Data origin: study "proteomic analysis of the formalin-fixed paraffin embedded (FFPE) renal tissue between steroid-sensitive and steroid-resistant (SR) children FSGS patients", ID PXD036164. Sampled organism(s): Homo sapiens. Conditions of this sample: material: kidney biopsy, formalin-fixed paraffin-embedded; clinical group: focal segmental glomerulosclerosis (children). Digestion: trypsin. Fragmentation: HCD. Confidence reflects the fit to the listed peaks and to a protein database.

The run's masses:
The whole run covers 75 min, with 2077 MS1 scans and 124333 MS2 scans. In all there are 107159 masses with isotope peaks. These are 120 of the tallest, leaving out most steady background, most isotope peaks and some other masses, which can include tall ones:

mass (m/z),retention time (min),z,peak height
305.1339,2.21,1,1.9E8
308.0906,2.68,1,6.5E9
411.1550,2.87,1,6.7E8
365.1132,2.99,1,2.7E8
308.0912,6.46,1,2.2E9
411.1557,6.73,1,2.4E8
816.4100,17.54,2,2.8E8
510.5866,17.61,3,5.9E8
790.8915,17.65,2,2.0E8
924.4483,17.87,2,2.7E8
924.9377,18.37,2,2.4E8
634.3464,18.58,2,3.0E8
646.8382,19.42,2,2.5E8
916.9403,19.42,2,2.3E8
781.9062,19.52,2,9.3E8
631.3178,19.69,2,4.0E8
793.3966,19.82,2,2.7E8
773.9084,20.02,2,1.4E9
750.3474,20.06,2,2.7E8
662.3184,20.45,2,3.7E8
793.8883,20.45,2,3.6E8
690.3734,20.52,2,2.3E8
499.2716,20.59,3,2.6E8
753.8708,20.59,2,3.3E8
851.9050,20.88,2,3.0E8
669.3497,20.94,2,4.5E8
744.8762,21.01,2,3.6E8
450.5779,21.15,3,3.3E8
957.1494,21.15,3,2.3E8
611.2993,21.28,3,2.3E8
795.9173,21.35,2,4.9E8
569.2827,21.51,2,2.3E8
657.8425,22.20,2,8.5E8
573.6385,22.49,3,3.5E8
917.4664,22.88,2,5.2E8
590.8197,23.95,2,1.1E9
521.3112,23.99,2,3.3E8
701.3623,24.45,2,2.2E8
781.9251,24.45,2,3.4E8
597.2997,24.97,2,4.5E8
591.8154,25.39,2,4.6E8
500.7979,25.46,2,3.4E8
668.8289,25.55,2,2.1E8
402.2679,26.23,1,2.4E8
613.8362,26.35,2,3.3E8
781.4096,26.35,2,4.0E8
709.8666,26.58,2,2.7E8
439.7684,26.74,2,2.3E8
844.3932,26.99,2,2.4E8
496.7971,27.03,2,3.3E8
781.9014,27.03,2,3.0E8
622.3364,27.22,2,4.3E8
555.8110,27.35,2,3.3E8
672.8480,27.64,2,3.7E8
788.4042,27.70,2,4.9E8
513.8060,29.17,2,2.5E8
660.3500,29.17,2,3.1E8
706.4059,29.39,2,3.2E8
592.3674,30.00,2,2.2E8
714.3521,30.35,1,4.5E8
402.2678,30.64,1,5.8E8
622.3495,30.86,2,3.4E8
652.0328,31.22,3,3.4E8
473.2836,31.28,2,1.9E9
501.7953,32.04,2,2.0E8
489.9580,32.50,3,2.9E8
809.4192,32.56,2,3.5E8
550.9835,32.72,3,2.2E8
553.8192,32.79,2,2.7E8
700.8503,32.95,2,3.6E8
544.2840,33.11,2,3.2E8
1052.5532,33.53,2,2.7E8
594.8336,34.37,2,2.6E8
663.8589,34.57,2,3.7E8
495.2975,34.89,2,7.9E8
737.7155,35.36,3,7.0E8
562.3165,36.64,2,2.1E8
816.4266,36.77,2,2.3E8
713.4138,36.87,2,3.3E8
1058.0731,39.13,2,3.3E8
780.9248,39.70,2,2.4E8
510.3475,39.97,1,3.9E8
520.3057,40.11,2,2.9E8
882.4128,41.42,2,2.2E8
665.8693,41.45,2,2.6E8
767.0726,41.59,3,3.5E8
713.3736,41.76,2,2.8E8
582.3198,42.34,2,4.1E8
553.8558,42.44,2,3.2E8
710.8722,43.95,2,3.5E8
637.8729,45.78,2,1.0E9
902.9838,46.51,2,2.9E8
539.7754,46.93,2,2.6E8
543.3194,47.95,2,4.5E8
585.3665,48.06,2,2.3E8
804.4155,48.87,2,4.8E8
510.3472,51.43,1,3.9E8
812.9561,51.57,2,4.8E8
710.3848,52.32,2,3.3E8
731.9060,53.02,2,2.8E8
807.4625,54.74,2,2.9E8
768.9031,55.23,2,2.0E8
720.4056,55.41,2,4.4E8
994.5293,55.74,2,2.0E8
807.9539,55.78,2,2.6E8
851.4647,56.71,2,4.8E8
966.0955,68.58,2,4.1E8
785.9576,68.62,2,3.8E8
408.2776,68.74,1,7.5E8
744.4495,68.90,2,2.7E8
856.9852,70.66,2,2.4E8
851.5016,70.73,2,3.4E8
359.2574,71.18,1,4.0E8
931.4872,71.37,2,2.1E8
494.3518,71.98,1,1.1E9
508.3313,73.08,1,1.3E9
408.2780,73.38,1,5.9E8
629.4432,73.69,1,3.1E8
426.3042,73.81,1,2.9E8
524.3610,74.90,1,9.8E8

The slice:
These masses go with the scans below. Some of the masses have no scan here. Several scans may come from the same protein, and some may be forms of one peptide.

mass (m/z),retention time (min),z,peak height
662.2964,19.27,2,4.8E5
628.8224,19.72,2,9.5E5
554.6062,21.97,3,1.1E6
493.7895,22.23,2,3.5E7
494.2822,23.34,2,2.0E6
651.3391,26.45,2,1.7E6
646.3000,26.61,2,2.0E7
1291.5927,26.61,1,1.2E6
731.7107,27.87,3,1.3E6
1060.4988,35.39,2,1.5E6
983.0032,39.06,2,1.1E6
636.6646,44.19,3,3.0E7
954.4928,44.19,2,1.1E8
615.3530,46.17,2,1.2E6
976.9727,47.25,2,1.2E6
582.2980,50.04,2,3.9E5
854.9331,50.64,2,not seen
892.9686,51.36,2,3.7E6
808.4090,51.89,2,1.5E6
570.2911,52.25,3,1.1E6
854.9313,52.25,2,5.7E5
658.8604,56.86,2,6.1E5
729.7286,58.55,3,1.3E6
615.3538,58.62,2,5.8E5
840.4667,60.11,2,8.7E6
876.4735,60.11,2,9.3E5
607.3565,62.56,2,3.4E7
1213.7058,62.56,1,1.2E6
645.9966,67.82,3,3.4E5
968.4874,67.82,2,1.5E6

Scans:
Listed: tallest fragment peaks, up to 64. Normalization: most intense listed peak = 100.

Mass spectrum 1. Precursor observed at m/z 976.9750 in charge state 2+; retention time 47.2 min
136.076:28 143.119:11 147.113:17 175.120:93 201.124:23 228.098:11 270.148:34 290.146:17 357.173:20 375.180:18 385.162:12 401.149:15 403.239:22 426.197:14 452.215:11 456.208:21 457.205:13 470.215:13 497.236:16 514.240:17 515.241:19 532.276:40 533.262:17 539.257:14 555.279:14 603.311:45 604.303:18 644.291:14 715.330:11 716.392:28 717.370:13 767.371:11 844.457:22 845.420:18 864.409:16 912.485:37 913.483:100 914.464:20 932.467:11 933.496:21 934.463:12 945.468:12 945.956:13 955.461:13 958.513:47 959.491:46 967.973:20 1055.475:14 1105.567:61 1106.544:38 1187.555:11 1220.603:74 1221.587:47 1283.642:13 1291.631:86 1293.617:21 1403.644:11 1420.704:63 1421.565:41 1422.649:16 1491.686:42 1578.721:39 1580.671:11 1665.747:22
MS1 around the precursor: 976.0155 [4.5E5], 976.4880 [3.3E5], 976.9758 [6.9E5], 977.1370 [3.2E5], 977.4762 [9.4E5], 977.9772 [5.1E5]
Peak assignments: 175.120 [y1 +R], 290.146 [y2 +D], 532.276 [y4 +EL], 603.311 [y5 +A], 716.392 [y6 +L], 844.457 [y7 +Q], 958.513 [y8 +N], 1105.567 [y9 +F], 1220.603 [y10 +D], 1291.631 [y11 +A], 1491.686 [y13 +AQ[Deamidated]], 1578.721 [y14 +S], 1665.747 [y15 +S], 375.180 [b4], 533.262 [b6 +SA], 270.148 [b3-H2O], 357.173 [b4-H2O], 515.241 [b6-H2O], 644.291 [b7-H2O], 715.330 [b8-H2O], 1403.644 [b14-H2O], 967.973 [precursor-H2O++], 201.124 [internal SL]
Possible identities:
- SSLSSAQ[Deamidated]ADFNQLAELDR, probability 0.95
From: Spectrin alpha chain, non-erythrocytic 1 (SPTAN1, Q13813)

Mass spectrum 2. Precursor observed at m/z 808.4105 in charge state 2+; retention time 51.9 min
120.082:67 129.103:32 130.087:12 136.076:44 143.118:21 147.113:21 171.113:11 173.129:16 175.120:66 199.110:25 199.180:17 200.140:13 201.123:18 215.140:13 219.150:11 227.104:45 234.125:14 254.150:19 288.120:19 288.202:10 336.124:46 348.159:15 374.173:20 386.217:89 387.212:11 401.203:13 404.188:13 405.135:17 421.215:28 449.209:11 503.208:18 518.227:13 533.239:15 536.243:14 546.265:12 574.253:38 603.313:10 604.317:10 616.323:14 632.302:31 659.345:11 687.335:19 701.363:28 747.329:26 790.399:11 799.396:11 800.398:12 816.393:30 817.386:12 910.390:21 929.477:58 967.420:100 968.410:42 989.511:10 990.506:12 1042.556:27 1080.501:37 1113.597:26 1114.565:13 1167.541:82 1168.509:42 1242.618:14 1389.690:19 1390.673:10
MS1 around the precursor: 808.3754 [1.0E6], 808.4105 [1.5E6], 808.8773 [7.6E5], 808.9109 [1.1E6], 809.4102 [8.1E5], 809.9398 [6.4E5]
Peak assignments: 175.120 [y1 +R], 386.217 [y3 +PN], 701.363 [y6 +TVD], 816.393 [y7 +D], 929.477 [y8 +L], 1042.556 [y9 +I], 1113.597 [y10 +A], 1389.690 [y12 +FE], 227.104 [b2 +PE], 374.173 [b3 +F], 574.253 [b5 +EA], 687.335 [b6 +I], 199.110 [a2], 659.345 [a6], 799.396 [precursor-H2O++], 348.159 [internal FEA], 120.082 [F immonium]
Possible identities:
- PEFEAILDTVDPNR, probability 0.99
From: Spectrin alpha chain, non-erythrocytic 1 (SPTAN1, Q13813)

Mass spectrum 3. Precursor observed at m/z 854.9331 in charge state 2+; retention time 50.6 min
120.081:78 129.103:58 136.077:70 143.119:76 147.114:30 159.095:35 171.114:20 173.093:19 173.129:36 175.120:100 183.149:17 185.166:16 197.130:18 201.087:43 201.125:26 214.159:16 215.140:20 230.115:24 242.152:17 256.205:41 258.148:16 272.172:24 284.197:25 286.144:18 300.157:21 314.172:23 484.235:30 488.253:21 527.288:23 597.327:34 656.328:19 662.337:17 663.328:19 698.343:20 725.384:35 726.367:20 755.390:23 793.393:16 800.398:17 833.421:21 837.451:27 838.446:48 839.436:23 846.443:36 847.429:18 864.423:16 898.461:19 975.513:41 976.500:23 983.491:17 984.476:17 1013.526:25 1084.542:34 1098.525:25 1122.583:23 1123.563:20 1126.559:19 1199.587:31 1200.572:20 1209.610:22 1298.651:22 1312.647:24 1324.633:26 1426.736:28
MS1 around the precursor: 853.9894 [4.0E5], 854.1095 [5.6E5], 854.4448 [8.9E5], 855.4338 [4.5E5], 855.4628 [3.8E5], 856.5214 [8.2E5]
Peak assignments: 175.120 [y1 +R], 725.384 [y5], 838.446 [y6 +L], 975.513 [y7 +H], 488.253 [y7++], 1122.583 [y8 +F], 1209.610 [y9 +S], 1324.633 [y10 +D], 698.343 [y11++ +A], 201.087 [b2 +AQ[Deamidated]], 314.172 [b3 +L], 984.476 [b9], 484.235 [b9-NH3++], 173.093 [a2], 300.157 [internal LAD], 120.081 [F immonium]
Possible identities:
- AQ[Deamidated]LADSFHLQQFFR, probability 0.98
From: Spectrin alpha chain, non-erythrocytic 1 (SPTAN1, Q13813)

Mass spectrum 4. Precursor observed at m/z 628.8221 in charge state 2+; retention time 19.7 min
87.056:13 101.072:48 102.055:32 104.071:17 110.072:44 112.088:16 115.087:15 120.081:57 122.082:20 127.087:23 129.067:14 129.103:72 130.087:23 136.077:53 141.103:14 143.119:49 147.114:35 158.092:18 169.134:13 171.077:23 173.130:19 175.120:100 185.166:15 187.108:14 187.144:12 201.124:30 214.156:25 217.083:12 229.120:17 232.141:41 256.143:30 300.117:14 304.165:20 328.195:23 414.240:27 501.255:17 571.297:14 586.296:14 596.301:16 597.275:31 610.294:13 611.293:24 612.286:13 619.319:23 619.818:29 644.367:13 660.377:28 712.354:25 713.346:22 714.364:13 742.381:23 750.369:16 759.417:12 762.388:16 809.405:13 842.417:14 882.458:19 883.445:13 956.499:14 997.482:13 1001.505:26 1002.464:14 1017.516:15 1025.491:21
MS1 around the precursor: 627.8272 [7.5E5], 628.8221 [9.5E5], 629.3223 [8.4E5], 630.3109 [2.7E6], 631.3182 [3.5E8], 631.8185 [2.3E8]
Peak assignments: 175.120 [y1 +R], 232.141 [y2 +G], 660.377 [y6], 1001.505 [y9 +PED], 501.255 [y9++], 256.143 [b2 +[Formyl]-AR], 597.275 [b5 +PED], 809.405 [b7 +VI], 1025.491 [b9 +SE], 158.092 [y1-NH3], 619.818 [precursor-H2O++], 102.055 [E immonium], 112.088 [R-NH3 immonium]
Possible identities:
- [Formyl]-ARPEDVISEGR, probability 0.70
From: 3-mercaptopyruvate sulfurtransferase (MPST, P25325), if the peptide is right

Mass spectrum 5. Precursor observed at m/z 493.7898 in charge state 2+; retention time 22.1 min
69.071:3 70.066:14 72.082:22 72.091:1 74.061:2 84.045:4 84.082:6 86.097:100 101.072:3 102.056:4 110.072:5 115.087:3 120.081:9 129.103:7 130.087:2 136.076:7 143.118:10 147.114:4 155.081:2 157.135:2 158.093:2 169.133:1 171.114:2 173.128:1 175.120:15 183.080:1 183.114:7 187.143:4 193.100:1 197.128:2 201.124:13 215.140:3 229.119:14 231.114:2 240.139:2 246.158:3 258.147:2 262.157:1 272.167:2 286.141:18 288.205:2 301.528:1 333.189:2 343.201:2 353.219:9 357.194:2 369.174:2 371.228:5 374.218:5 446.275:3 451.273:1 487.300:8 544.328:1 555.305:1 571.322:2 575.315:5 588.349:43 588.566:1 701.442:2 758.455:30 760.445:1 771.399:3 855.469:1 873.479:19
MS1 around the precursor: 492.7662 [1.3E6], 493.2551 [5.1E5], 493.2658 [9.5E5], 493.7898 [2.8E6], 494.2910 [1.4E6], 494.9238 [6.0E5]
Peak assignments: 175.120 [y1 +R], 246.158 [y2 +A], 374.218 [y3 +Q], 487.300 [y4 +I], 588.349 [y5 +T], 758.455 [y7 +GI], 873.479 [y8 +D], 229.119 [b2 +ID], 286.141 [b3 +G], 158.093 [y1-NH3], 357.194 [y3-NH3], 571.322 [y5-NH3], 855.469 [y8-H2O], 201.124 [a2], 258.147 [a3], 143.118 [internal GI-CO], 171.114 [internal GI], 197.128 [internal IT-H2O], 215.140 [internal IT], 343.201 [internal TIQ], 74.061 [T immonium], 84.045 [Q-NH3 immonium], 86.097 [L/I immonium], 101.072 [Q immonium]
Possible identities:
- IDGITIQAR, probability 0.99
From: Spectrin alpha chain, non-erythrocytic 1 (SPTAN1, Q13813)

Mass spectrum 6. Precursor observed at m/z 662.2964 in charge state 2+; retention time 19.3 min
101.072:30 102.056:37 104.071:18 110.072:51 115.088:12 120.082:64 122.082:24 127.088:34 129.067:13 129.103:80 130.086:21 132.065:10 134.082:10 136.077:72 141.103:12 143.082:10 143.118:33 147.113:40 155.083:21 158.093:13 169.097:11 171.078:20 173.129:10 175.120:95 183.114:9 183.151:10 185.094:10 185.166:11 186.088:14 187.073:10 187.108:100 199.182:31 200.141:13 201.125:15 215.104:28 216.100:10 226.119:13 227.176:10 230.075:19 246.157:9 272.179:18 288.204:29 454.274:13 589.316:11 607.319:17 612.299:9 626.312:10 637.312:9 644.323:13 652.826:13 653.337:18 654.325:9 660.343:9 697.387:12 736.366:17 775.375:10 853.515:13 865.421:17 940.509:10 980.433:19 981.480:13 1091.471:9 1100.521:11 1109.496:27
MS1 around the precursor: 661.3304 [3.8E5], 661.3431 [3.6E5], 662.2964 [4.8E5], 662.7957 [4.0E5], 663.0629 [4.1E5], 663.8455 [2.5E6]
Peak assignments: 175.120 [y1 +R], 288.204 [y2 +I], 607.319 [y4 +TW[Dioxidation]], 736.366 [y5 +E], 865.421 [y6 +E], 980.433 [y7 +D], 1109.496 [y8 +E], 215.104 [b2 +DV], 158.093 [y1-NH3], 589.316 [y4-H2O], 1091.471 [y8-H2O], 187.108 [a2], 102.056 [E immonium]
Possible identities:
- DVEDEETW[Dioxidation]IR, probability 0.90
From: Spectrin alpha chain, non-erythrocytic 1 (SPTAN1, Q13813)

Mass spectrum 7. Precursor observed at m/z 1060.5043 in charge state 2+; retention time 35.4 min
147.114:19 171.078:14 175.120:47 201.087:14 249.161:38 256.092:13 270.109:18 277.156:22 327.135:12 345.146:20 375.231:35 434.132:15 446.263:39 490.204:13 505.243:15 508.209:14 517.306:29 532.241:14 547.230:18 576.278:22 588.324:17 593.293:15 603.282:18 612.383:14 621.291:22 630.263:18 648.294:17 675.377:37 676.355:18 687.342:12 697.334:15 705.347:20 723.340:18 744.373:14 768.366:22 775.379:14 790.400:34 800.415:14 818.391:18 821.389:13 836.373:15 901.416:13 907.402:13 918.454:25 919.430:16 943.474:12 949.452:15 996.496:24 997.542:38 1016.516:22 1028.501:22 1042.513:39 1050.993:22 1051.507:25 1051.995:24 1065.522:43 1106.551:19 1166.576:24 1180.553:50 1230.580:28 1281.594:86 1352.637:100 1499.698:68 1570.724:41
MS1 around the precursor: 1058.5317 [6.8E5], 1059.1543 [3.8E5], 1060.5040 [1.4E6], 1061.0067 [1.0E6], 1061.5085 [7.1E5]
Peak assignments: 147.114 [y1 +K], 375.231 [y2 +K[Succinyl]], 446.263 [y3 +A], 517.306 [y4 +A], 675.377 [y6 +SA], 790.400 [y7 +D], 918.454 [y8 +Q], 1065.522 [y9 +F], 1180.553 [y10 +D], 1281.594 [y11 +T], 1352.637 [y12 +A], 1499.698 [y13 +F], 1570.724 [y14 +A], 277.156 [b2 +LY], 621.291 [b6], 768.366 [b7 +F], 901.416 [y8-NH3], 532.241 [b5-H2O], 603.282 [b6-H2O], 821.389 [b8-H2O], 249.161 [a2], 593.293 [a6], 1051.507 [precursor-H2O++], 1051.995 [precursor-NH3++], 201.087 [internal EA]
Possible identities:
- LYGSEAFATDFQDSAAAK[Succinyl]K, probability 0.90
From: Alpha-1-antichymotrypsin (SERPINA3, P01011)

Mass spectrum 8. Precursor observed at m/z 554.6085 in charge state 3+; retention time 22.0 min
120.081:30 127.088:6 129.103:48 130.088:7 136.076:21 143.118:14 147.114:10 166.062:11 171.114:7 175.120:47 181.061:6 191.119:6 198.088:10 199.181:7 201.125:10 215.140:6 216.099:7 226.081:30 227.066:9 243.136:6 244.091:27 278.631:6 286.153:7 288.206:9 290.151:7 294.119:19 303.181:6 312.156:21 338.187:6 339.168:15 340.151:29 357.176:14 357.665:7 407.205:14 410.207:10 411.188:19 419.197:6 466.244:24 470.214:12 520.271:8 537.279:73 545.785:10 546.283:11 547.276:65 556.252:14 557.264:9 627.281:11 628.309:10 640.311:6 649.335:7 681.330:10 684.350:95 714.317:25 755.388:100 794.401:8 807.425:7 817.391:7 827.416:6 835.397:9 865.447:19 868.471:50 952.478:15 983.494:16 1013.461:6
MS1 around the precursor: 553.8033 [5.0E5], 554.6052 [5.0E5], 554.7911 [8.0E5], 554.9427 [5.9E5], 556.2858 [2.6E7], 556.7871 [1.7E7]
Peak assignments: 175.120 [y1 +R], 290.151 [y2 +D], 556.252 [y4 +HE], 278.631 [y4++], 627.281 [y5 +A], 714.317 [y6 +S], 357.665 [y6++], 827.416 [y7 +I], 1013.461 [y9 +AD], 628.309 [y11++ +LE], 166.062 [b1 +[Formyl]-H], 294.119 [b2 +Q], 407.205 [b3 +L], 649.335 [b5 +LE], 835.397 [b7 +AD], 817.391 [b7-H2O]
Possible identities:
- [Formyl]-HQLLEADISAHEDR, probability 0.90
From: Spectrin alpha chain, non-erythrocytic 1 (SPTAN1, Q13813)

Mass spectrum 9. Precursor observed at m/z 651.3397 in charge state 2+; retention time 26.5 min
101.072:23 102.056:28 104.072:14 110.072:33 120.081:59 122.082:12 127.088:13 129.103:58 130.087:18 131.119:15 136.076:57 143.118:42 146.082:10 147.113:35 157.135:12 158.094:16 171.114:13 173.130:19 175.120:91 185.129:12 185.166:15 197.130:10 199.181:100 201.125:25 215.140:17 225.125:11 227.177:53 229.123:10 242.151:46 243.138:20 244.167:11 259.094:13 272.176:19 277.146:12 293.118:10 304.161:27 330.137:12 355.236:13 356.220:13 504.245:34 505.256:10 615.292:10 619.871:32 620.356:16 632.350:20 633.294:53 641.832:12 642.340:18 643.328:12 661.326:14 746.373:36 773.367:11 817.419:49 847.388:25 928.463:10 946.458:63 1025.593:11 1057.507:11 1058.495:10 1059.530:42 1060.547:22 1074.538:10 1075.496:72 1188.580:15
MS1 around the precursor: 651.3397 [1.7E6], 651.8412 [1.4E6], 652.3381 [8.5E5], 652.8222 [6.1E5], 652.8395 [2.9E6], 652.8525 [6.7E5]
Peak assignments: 175.120 [y1 +R], 304.161 [y2 +E], 504.245 [y4 +AE], 633.294 [y5 +E], 746.373 [y6 +L], 817.419 [y7 +A], 946.458 [y8 +E], 1075.496 [y9 +Q[Deamidated]], 1188.580 [y10 +L], 227.177 [b2 +LL], 356.220 [b3 +Q[Deamidated]], 158.094 [y1-NH3], 199.181 [a2], 642.340 [precursor-H2O++], 102.056 [E immonium]
Possible identities:
- LLQ[Deamidated]EALEAEER, probability 0.99
From: PDZ and LIM domain protein 2 (PDLIM2, Q96JY6)

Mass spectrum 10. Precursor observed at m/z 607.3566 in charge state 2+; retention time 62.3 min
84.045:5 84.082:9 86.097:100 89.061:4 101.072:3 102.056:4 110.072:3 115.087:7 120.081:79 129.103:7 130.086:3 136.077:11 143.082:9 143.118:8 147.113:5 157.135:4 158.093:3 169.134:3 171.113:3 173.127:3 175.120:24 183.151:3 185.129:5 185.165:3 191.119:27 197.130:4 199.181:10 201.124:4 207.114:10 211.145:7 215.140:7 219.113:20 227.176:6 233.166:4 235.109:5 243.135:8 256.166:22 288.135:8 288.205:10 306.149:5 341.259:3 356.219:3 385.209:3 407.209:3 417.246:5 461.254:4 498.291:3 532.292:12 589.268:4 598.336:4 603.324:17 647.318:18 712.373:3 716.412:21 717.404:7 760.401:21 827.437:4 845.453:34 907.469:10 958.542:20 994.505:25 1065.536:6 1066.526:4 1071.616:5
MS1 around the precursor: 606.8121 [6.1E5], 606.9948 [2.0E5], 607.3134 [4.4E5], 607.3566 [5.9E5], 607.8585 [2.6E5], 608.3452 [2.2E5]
Peak assignments: 175.120 [y1 +R], 288.205 [y2 +L], 417.246 [y3 +E], 603.324 [y4 +W], 716.412 [y5 +L], 845.453 [y6 +E], 958.542 [y7 +L], 1071.616 [y8 +L], 143.082 [b2 +AA], 256.166 [b3 +L], 498.291 [b5 +LE], 158.093 [y1-NH3], 827.437 [y6-H2O], 115.087 [a2], 157.135 [internal AL-CO], 185.129 [internal AL], 199.181 [internal LL-CO], 215.140 [internal LE-CO], 227.176 [internal LL], 243.135 [internal LE], 356.219 [internal LLE], 84.045 [E-H2O immonium], 86.097 [L/I immonium], 102.056 [E immonium]
Possible identities:
- AALLELWELR, probability 0.99
From: Spectrin alpha chain, non-erythrocytic 1 (SPTAN1, Q13813)

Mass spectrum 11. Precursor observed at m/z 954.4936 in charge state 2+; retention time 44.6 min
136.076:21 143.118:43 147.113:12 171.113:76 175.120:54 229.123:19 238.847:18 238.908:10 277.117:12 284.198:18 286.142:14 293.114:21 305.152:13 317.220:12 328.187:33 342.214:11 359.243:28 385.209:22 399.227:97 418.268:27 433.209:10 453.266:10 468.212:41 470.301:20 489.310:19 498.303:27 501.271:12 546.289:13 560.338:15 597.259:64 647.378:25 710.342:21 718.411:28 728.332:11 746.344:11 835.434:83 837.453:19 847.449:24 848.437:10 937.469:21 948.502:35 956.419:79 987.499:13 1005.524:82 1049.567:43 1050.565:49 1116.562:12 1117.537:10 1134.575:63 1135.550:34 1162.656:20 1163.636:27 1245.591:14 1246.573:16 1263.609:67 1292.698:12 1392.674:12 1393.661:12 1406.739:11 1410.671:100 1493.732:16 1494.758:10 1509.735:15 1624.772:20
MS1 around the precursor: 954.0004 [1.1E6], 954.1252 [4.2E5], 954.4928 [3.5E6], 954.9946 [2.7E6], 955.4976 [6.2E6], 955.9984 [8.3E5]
Peak assignments: 147.113 [y1 +K], 317.220 [y3 +AV], 418.268 [y4 +T], 489.310 [y5 +A], 560.338 [y6 +A], 647.378 [y7 +S], 718.411 [y8 +A], 847.449 [y9 +E], 948.502 [y10 +T], 1005.524 [y11 +G], 1134.575 [y12 +E], 1263.609 [y13 +E], 1410.671 [y14 +F], 1509.735 [y15 +V], 1624.772 [y16 +D], 171.113 [b2 +AV], 284.198 [b3 +L], 399.227 [b4 +D], 987.499 [y11-H2O], 1116.562 [y12-H2O], 1117.537 [y12-NH3], 1245.591 [y13-H2O], 1246.573 [y13-NH3], 1392.674 [y14-H2O], 1393.661 [y14-NH3], 143.118 [a2], 277.117 [internal FE], 328.187 [internal VLD]
Possible identities:
- AVLDVFEEGTEASAATAVK, probability 0.99
From: Alpha-1-antichymotrypsin (SERPINA3, P01011)

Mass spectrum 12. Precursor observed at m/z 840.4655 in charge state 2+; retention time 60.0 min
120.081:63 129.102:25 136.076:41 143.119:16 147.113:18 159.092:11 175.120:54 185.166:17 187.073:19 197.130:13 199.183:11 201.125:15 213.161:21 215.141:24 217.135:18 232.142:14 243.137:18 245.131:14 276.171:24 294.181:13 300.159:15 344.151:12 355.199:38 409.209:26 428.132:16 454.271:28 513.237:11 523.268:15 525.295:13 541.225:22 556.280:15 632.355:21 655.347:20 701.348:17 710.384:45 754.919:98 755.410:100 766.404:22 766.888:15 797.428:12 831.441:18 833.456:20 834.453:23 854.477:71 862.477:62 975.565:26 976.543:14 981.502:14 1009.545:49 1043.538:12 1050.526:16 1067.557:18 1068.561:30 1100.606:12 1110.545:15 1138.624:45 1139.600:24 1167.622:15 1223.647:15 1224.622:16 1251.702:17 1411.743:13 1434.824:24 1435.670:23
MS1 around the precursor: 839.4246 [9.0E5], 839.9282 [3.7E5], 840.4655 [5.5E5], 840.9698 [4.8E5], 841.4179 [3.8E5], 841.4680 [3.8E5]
Peak assignments: 175.120 [y1 +R], 862.477 [y7], 975.565 [y8 +L], 1138.624 [y9 +Y], 1251.702 [y10 +L], 243.137 [b2 +EI], 300.159 [b3 +G], 710.384 [y12-H2O++], 215.141 [a2], 831.441 [precursor-H2O++], 120.081 [F immonium], 136.076 [Y immonium]
Possible identities:
- EIGELYLPK[Formyl]FSISR, probability 0.85
From: Alpha-1-antichymotrypsin (SERPINA3, P01011)

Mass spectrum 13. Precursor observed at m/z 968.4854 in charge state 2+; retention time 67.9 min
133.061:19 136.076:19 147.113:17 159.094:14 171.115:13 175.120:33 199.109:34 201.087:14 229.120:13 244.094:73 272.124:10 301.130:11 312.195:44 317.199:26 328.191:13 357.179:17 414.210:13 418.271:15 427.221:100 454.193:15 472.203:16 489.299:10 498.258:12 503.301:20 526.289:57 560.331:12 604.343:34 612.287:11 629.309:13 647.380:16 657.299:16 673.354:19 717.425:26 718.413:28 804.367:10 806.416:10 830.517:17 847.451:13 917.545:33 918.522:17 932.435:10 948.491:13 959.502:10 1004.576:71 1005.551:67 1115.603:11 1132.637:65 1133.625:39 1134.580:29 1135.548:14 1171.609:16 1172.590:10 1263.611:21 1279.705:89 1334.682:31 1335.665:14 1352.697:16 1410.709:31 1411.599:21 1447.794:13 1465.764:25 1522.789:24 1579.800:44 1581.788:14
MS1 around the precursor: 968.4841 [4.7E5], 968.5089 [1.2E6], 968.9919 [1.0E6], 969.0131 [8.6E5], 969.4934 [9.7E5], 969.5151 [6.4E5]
Compared with scan 11, the neutral mass is about 27.98 Da heavier. Recurring here: scan 11's y5, y6, y7, y8, y9, y10, y12 and y13. Shifted by that mass: that scan's b4 to 427.221.
Peak assignments: 147.113 [y1 +K], 418.271 [y4 +TAV], 489.299 [y5 +A], 560.331 [y6 +A], 647.380 [y7 +S], 718.413 [y8 +A], 847.451 [y9 +E], 948.491 [y10 +T], 1134.580 [y12 +EG], 1263.611 [y13 +E], 199.109 [b2 +[Formyl]-AV], 312.195 [b3 +L], 427.221 [b4 +D], 526.289 [b5 +V], 673.354 [b6 +F], 804.367 [y16-NH3++], 171.115 [a2]
Possible identities:
- [Formyl]-AVLDVFEEGTEASAATAVK, probability 0.90
From: Alpha-1-antichymotrypsin (SERPINA3, P01011)

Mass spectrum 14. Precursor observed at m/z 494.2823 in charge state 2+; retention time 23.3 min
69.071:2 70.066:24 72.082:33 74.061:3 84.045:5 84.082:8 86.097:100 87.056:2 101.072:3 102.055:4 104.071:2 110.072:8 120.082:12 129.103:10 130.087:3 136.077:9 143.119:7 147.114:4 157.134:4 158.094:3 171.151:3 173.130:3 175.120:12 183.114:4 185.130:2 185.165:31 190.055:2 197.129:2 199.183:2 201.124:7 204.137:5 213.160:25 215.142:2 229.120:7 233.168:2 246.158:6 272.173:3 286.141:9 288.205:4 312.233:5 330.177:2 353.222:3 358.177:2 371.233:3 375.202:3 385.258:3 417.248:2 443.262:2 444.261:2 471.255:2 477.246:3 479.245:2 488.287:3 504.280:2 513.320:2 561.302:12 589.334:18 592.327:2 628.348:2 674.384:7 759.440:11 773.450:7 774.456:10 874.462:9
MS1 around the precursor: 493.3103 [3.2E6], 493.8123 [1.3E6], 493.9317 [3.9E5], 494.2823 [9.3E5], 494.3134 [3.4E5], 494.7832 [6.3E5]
Relative to scan 5, the neutral mass is about 0.99 Da heavier. Recurring here: scan 5's b2, b3, y1 and y2. Shifted by that mass: scan 5's y3 to 375.202, y4 to 488.287, y5 to 589.334, y7 to 759.440, y8 to 874.462.
Peak assignments: 175.120 [y1 +R], 246.158 [y2 +A], 375.202 [y3 +Q[Deamidated]], 488.287 [y4 +I], 589.334 [y5 +T], 759.440 [y7 +GI], 874.462 [y8 +D], 229.120 [b2 +ID], 286.141 [b3 +G], 158.094 [y1-NH3], 358.177 [y3-NH3], 471.255 [y4-NH3], 201.124 [a2], 74.061 [T immonium], 86.097 [L/I immonium]
Possible identities:
- IDGITIQ[Deamidated]AR, probability 0.99
From: Spectrin alpha chain, non-erythrocytic 1 (SPTAN1, Q13813)

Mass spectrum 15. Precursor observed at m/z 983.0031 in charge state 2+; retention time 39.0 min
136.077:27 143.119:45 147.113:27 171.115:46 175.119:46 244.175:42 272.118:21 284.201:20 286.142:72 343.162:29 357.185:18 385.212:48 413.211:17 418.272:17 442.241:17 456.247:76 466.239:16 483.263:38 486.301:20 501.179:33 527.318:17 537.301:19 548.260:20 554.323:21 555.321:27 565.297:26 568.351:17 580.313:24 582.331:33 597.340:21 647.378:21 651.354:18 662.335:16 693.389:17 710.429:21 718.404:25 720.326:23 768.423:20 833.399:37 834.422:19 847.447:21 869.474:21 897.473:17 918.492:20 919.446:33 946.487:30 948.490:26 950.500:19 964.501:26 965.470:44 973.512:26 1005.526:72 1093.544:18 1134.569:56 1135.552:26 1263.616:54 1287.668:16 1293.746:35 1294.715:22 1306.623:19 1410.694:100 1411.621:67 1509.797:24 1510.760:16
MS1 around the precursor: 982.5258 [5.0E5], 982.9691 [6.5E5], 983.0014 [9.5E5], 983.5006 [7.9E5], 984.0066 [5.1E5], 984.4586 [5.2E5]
Relative to scan 11, this peptide measures about 57.02 Da heavier. Recurring here: scan 11's y7, y8, y9, y10, y11, y12, y13 and y14. Shifted by that mass: that scan's b4 to 456.247.
Peak assignments: 147.113 [y1 +K], 418.272 [y4 +TAV], 647.378 [y7 +SAA], 718.404 [y8 +A], 847.447 [y9 +E], 948.490 [y10 +T], 1005.526 [y11 +G], 1134.569 [y12 +E], 1263.616 [y13 +E], 1410.694 [y14 +F], 171.115 [b2 +AV], 284.201 [b3 +L], 456.247 [b4 +D[Carbamidomethyl]], 555.321 [b5 +V], 466.239 [y10-NH3++], 537.301 [b5-H2O], 143.119 [a2], 385.212 [internal VLD[Carbamidomethyl]]
Possible identities:
- AVLD[Carbamidomethyl]VFEEGTEASAATAVK, probability 0.90
From: Alpha-1-antichymotrypsin (SERPINA3, P01011)

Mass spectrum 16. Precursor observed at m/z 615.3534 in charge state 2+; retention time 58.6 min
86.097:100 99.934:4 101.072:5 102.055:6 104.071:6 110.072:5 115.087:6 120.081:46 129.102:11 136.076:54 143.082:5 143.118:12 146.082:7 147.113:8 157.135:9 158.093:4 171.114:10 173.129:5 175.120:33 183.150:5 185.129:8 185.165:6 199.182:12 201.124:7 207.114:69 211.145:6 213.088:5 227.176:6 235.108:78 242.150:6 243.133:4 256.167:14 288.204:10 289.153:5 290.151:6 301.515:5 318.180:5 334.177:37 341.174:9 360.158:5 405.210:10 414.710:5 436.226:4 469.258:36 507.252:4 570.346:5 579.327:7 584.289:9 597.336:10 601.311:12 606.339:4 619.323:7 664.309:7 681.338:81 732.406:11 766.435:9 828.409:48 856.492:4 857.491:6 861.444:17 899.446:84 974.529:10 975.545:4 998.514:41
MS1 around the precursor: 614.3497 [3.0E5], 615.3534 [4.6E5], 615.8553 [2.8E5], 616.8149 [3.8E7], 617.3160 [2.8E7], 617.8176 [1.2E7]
Relative to scan 10, this peptide measures about 15.99 Da heavier. The peaks in common include that scan's b2, b3, y1 and y2. Shifted by that mass: scan 10's y4 to 619.323, y5 to 732.406, y6 to 861.444, y7 to 974.529.
Peak assignments: 175.120 [y1 +R], 288.204 [y2 +L], 619.323 [y4 +W[Oxidation]E], 732.406 [y5 +L], 861.444 [y6 +E], 974.529 [y7 +L], 143.082 [b2 +AA], 256.167 [b3 +L], 158.093 [y1-NH3], 601.311 [y4-H2O], 115.087 [a2], 606.339 [precursor-H2O++], 86.097 [L/I immonium], 102.055 [E immonium]
Possible identities:
- AALLELW[Oxidation]ELR, probability 0.75
From: Spectrin alpha chain, non-erythrocytic 1 (SPTAN1, Q13813), if the peptide is right

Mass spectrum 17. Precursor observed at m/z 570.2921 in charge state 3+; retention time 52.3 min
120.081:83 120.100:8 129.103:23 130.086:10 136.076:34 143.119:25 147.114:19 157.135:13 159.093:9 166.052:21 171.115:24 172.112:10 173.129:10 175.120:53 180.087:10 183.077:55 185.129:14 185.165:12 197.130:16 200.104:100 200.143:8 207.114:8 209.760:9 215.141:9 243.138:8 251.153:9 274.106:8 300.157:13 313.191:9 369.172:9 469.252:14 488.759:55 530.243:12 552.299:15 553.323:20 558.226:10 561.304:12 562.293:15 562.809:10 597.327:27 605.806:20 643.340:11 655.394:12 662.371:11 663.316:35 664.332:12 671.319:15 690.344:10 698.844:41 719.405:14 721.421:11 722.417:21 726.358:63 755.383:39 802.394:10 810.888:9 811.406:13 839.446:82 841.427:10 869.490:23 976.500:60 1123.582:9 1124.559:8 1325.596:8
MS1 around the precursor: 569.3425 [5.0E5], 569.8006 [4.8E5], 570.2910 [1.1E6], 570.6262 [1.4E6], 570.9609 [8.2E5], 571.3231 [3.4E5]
Peak assignments: 175.120 [y1 +R], 469.252 [y3 +FF], 597.327 [y4 +Q], 726.358 [y5 +Q[Deamidated]], 839.446 [y6 +L], 976.500 [y7 +H], 488.759 [y7++], 1123.582 [y8 +F], 562.293 [y8++], 605.806 [y9++ +S], 663.316 [y10++ +D], 698.844 [y11++ +A], 755.383 [y12++ +L], 200.104 [b2 +AQ], 313.191 [b3 +L], 810.888 [y13-NH3++], 183.077 [b2-NH3], 172.112 [a2], 157.135 [internal LA-CO], 185.129 [internal LA], 251.153 [internal HL], 274.106 [internal ADS], 300.157 [internal LAD], 120.081 [F immonium]
Possible identities:
- AQLADSFHLQ[Deamidated]QFFR, probability 0.90
- AQLADSFHLQQ[Deamidated]FFR, probability 0.05
Localization is not certain.
From: Spectrin alpha chain, non-erythrocytic 1 (SPTAN1, Q13813)

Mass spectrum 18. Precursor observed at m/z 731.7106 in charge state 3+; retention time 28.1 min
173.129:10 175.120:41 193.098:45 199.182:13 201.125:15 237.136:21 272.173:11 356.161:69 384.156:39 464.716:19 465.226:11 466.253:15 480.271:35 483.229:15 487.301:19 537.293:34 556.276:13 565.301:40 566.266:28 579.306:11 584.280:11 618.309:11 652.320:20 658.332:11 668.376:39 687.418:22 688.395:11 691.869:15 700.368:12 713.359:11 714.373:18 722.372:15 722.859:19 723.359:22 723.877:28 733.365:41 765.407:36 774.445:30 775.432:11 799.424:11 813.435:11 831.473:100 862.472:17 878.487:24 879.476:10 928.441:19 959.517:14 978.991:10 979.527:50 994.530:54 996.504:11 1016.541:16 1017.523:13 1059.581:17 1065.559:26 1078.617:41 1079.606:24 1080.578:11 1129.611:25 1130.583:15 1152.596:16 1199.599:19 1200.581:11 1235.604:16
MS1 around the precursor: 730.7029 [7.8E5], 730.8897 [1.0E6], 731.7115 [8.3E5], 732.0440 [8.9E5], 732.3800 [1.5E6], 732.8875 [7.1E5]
Peak assignments: 175.120 [y1 +R], 487.301 [y4 +QAL], 687.418 [y6 +SI], 774.445 [y7 +S], 831.473 [y8 +G], 994.530 [y9 +Y], 1152.596 [y11 +SA], 464.716 [b8++]
Possible identities:
- KHEALM[Oxidation]SDLSAYGSSIQALR, probability 0.90
From: Spectrin alpha chain, non-erythrocytic 1 (SPTAN1, Q13813)

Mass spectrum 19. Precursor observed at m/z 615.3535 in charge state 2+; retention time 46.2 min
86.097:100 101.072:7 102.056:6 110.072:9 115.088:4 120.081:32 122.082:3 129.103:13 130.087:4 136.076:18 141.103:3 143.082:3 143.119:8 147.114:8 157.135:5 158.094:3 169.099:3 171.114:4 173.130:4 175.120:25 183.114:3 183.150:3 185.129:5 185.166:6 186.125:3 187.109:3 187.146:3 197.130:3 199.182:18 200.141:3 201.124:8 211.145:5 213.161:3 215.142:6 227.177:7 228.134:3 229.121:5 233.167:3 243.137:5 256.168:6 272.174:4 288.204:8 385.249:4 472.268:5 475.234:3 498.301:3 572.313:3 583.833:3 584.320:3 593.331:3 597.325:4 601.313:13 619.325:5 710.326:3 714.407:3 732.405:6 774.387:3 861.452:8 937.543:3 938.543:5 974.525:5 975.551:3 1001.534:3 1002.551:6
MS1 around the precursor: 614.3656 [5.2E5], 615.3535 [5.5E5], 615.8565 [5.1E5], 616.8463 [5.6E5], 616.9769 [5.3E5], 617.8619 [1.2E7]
Relative to scan 10, the neutral mass is about 15.99 Da heavier. The peaks in common include that scan's b2, b3, b5, y1 and y2. Shifted by that mass: that scan's y4 to 619.325, y5 to 732.405, y6 to 861.452, y7 to 974.525.
Peak assignments: 175.120 [y1 +R], 288.204 [y2 +L], 619.325 [y4 +W[Oxidation]E], 732.405 [y5 +L], 861.452 [y6 +E], 974.525 [y7 +L], 143.082 [b2 +AA], 256.168 [b3 +L], 498.301 [b5 +LE], 158.094 [y1-NH3], 601.313 [y4-H2O], 714.407 [y5-H2O], 115.088 [a2], 157.135 [internal AL-CO], 185.129 [internal AL], 199.182 [internal LL-CO], 215.142 [internal LE-CO], 227.177 [internal LL], 243.137 [internal LE], 86.097 [L/I immonium], 102.056 [E immonium]
Possible identities:
- AALLELW[Oxidation]ELR, probability 0.75
From: Spectrin alpha chain, non-erythrocytic 1 (SPTAN1, Q13813), if the peptide is right

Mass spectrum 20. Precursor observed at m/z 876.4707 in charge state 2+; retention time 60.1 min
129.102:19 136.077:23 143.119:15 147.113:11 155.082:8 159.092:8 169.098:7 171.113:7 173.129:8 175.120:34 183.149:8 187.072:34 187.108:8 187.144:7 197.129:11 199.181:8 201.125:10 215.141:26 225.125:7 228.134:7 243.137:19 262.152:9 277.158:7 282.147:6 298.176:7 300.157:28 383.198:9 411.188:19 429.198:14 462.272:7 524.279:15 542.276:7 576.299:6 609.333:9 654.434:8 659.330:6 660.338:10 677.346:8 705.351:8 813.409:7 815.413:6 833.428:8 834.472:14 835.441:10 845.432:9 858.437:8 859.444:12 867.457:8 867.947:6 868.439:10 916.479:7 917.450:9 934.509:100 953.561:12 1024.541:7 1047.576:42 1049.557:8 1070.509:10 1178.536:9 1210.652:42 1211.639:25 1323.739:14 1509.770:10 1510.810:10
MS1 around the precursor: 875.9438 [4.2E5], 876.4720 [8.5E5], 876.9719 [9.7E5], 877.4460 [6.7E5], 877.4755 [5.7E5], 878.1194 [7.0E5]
Compared with scan 12, the neutral mass is about 72.01 Da heavier. Recurring here: scan 12's b2, b3 and y1. Shifted by that mass: that scan's y7 to 934.509, y8 to 1047.576, y9 to 1210.652, y10 to 1323.739.
Peak assignments: 175.120 [y1 +R], 262.152 [y2 +S], 462.272 [y4 +SI], 609.333 [y5 +F], 934.509 [y7 +PK[Succinyl]], 1047.576 [y8 +L], 1210.652 [y9 +Y], 1323.739 [y10 +L], 1509.770 [y12 +GE], 243.137 [b2 +EI], 300.157 [b3 +G], 429.198 [b4 +E], 542.276 [b5 +L], 705.351 [b6 +Y], 916.479 [y7-H2O], 225.125 [b2-H2O], 282.147 [b3-H2O], 411.188 [b4-H2O], 524.279 [b5-H2O], 215.141 [a2], 867.457 [precursor-H2O++], 867.947 [precursor-NH3++], 143.119 [internal IG-CO], 171.113 [internal IG], 173.129 [internal SI-CO], 187.072 [internal GE], 201.125 [internal SI], 277.158 [internal LY], 136.077 [Y immonium]
Possible identities:
- EIGELYLPK[Succinyl]FSISR, probability 0.90
From: Alpha-1-antichymotrypsin (SERPINA3, P01011)

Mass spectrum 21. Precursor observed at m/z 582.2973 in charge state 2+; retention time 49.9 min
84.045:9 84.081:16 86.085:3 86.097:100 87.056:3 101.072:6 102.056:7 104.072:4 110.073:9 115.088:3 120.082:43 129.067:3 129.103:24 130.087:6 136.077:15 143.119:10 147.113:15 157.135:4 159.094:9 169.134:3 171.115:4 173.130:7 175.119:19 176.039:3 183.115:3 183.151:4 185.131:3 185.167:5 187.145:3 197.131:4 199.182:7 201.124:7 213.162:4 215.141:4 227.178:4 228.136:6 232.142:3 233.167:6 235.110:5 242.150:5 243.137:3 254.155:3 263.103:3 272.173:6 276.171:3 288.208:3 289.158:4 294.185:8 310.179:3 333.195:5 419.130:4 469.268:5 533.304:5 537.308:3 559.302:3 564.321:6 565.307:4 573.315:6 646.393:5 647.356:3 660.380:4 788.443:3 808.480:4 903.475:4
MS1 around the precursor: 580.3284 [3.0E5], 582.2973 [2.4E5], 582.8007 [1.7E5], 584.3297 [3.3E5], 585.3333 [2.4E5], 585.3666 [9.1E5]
Peak assignments: 147.113 [y1 +K], 333.195 [y2 +W], 533.304 [y4 +SL], 646.393 [y5 +I], 176.039 [b1 +[Formyl]-M[Oxidation]], 419.130 [b3 +NE], 129.103 [y1-H2O], 130.087 [y1-NH3], 84.045 [E-H2O immonium], 84.081 [K-NH3 immonium], 86.097 [L/I immonium], 87.056 [N immonium], 102.056 [E immonium], 159.094 [W immonium]
Possible identities:
- [Formyl]-M[Oxidation]NEVISLWK, probability 0.70
From: Spectrin alpha chain, non-erythrocytic 1 (SPTAN1, Q13813), if the peptide is right

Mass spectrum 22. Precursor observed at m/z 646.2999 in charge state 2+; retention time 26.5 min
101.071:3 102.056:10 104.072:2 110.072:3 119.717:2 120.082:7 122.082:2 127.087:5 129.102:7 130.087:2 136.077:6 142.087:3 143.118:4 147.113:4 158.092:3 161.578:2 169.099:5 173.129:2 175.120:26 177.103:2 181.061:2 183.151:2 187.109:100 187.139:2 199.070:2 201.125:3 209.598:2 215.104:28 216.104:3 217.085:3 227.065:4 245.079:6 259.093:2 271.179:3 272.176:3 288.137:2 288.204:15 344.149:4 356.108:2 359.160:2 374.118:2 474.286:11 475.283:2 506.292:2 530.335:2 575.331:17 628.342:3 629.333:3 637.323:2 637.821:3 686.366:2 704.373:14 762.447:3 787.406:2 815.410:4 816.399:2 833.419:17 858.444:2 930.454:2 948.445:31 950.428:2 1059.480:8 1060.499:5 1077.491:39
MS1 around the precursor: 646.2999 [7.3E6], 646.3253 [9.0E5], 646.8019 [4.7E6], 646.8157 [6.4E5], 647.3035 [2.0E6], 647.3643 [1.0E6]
Relative to scan 6, this peptide measures about 31.99 Da lighter. The peaks in common include that scan's b2, y1 and y2. Moved by the same mass: that scan's y4 to 575.331, y5 to 704.373, y6 to 833.419, y7 to 948.445, y8 to 1077.491.
Peak assignments: 175.120 [y1 +R], 288.204 [y2 +I], 474.286 [y3 +W], 575.331 [y4 +T], 704.373 [y5 +E], 833.419 [y6 +E], 948.445 [y7 +D], 1077.491 [y8 +E], 215.104 [b2 +DV], 344.149 [b3 +E], 158.092 [y1-NH3], 271.179 [y2-NH3], 686.366 [y5-H2O], 815.410 [y6-H2O], 816.399 [y6-NH3], 1059.480 [y8-H2O], 187.109 [a2], 217.085 [internal ED-CO], 227.065 [internal ED-H2O], 245.079 [internal ED], 259.093 [internal EE], 288.137 [internal TW], 356.108 [internal EDE-H2O], 374.118 [internal EDE], 102.056 [E immonium]
Possible identities:
- DVEDEETWIR, probability 0.99
From: Spectrin alpha chain, non-erythrocytic 1 (SPTAN1, Q13813)

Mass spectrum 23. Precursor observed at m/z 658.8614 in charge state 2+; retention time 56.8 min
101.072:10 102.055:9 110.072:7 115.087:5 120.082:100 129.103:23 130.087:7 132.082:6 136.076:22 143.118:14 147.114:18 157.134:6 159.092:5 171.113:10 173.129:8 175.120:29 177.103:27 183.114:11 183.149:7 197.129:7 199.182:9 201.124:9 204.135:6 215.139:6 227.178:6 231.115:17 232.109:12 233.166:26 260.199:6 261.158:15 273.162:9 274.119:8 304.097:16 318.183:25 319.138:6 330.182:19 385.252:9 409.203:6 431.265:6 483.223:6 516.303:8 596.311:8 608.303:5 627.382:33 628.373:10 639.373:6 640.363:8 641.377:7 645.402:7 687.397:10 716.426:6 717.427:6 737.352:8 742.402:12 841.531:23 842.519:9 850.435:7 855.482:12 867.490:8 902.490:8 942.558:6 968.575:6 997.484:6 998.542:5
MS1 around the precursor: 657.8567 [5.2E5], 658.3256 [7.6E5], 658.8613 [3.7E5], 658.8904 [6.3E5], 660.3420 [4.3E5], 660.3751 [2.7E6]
Peak assignments: 175.120 [y1 +R], 385.252 [y3 +PL], 645.402 [y5 +FI], 841.531 [y7 +PV], 942.558 [y8 +T], 304.097 [b3 +[Formyl]-M[Oxidation]AG], 628.373 [y5-NH3], 608.303 [b7-CH4SO], 120.082 [F immonium]
Possible identities:
- [Formyl]-M[Oxidation]AGATPVFIPLR, probability 0.85
From: Kynurenine--oxoglutarate transaminase 3 (KYAT3, Q6YP21)

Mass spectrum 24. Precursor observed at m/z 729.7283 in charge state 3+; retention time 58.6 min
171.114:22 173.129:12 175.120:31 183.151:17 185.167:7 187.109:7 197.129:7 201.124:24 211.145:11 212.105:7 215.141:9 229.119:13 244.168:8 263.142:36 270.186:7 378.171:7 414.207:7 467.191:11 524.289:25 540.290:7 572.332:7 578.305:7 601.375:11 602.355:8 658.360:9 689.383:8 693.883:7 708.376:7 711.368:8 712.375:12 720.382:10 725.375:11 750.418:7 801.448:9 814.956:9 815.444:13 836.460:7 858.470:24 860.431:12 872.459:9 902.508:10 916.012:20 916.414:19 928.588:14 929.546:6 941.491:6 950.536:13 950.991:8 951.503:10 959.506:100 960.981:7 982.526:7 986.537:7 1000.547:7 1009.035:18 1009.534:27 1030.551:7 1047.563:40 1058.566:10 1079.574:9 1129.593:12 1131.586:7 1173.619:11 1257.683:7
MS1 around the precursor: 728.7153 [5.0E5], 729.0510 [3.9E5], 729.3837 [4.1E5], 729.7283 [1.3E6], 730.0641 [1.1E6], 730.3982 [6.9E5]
Peak assignments: 175.120 [y1 +R], 601.375 [y5], 801.448 [y7 +AE], 858.470 [y8 +G], 959.506 [y9 +T], 1058.566 [y10 +V], 1173.619 [y11 +D], 658.360 [y12++ +K[Methyl]], 693.883 [y13++ +A], 750.418 [y14++ +L], 814.956 [y15++ +E], 872.459 [y16++ +D], 1009.035 [y19++ +VSS], 171.114 [b2 +GL], 270.186 [b3 +V], 1129.593 [b11], 941.491 [y9-H2O], 578.305 [y11-H2O++], 950.991 [y18-NH3++], 720.382 [b15-H2O++], 1009.534 [y19++ 13C]
Possible identities:
- GLVSSDELAK[Methyl]DVTGAEALLER, probability 0.85
From: Spectrin alpha chain, non-erythrocytic 1 (SPTAN1, Q13813)

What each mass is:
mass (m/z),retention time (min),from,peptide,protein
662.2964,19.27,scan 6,DVEDEETW[Dioxidation]IR,SPTAN1
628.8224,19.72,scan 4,[Formyl]-ARPEDVISEGR (uncertain),"MPST, if the peptide is right"
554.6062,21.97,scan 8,[Formyl]-HQLLEADISAHEDR,SPTAN1
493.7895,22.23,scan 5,IDGITIQAR,SPTAN1
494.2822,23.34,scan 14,IDGITIQ[Deamidated]AR,SPTAN1
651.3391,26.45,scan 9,LLQ[Deamidated]EALEAEER,PDLIM2
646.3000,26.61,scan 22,DVEDEETWIR,SPTAN1
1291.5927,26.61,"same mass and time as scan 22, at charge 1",DVEDEETWIR,SPTAN1
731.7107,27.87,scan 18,KHEALM[Oxidation]SDLSAYGSSIQALR,SPTAN1
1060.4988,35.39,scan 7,LYGSEAFATDFQDSAAAK[Succinyl]K,SERPINA3
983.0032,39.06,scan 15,AVLD[Carbamidomethyl]VFEEGTEASAATAVK,SERPINA3
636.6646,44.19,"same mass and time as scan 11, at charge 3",AVLDVFEEGTEASAATAVK,SERPINA3
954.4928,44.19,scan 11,AVLDVFEEGTEASAATAVK,SERPINA3
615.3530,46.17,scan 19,AALLELW[Oxidation]ELR (uncertain),"SPTAN1, if the peptide is right"
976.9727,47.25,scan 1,SSLSSAQ[Deamidated]ADFNQLAELDR,SPTAN1
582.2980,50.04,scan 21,[Formyl]-M[Oxidation]NEVISLWK (uncertain),"SPTAN1, if the peptide is right"
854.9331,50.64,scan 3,AQ[Deamidated]LADSFHLQQFFR,SPTAN1
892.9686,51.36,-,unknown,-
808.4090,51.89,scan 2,PEFEAILDTVDPNR,SPTAN1
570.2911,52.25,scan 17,AQLADSFHLQ[Deamidated]QFFR (site uncertain),SPTAN1
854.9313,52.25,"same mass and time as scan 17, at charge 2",AQLADSFHLQ[Deamidated]QFFR (site uncertain),SPTAN1
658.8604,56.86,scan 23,[Formyl]-M[Oxidation]AGATPVFIPLR,KYAT3
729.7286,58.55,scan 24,GLVSSDELAK[Methyl]DVTGAEALLER,SPTAN1
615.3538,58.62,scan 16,AALLELW[Oxidation]ELR (uncertain),"SPTAN1, if the peptide is right"
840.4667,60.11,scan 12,EIGELYLPK[Formyl]FSISR,SERPINA3
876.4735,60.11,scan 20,EIGELYLPK[Succinyl]FSISR,SERPINA3
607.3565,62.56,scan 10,AALLELWELR,SPTAN1
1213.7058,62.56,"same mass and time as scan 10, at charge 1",AALLELWELR,SPTAN1
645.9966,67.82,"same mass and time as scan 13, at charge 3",[Formyl]-AVLDVFEEGTEASAATAVK,SERPINA3
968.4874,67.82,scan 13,[Formyl]-AVLDVFEEGTEASAATAVK,SERPINA3

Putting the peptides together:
- Scans 1, 2, 3, 5, 6, 8, 10, 14, 17, 18, 22 and 24: 9 peptides of Spectrin alpha chain, non-erythrocytic 1 (SPTAN1, Q13813). These scans cover residues 450-459, 567-580, 734-742, 792-801, 931-950, 1360-1380, 1700-1713, 2138-2155 and 2369-2382 of its 2472 residues. Scans 16, 19 and 21 may belong here too.
- Scans 7, 11, 12, 13, 15 and 20: 3 peptides of Alpha-1-antichymotrypsin (SERPINA3, P01011). These scans cover residues 160-178, 307-320 and 361-379 of its 423 residues.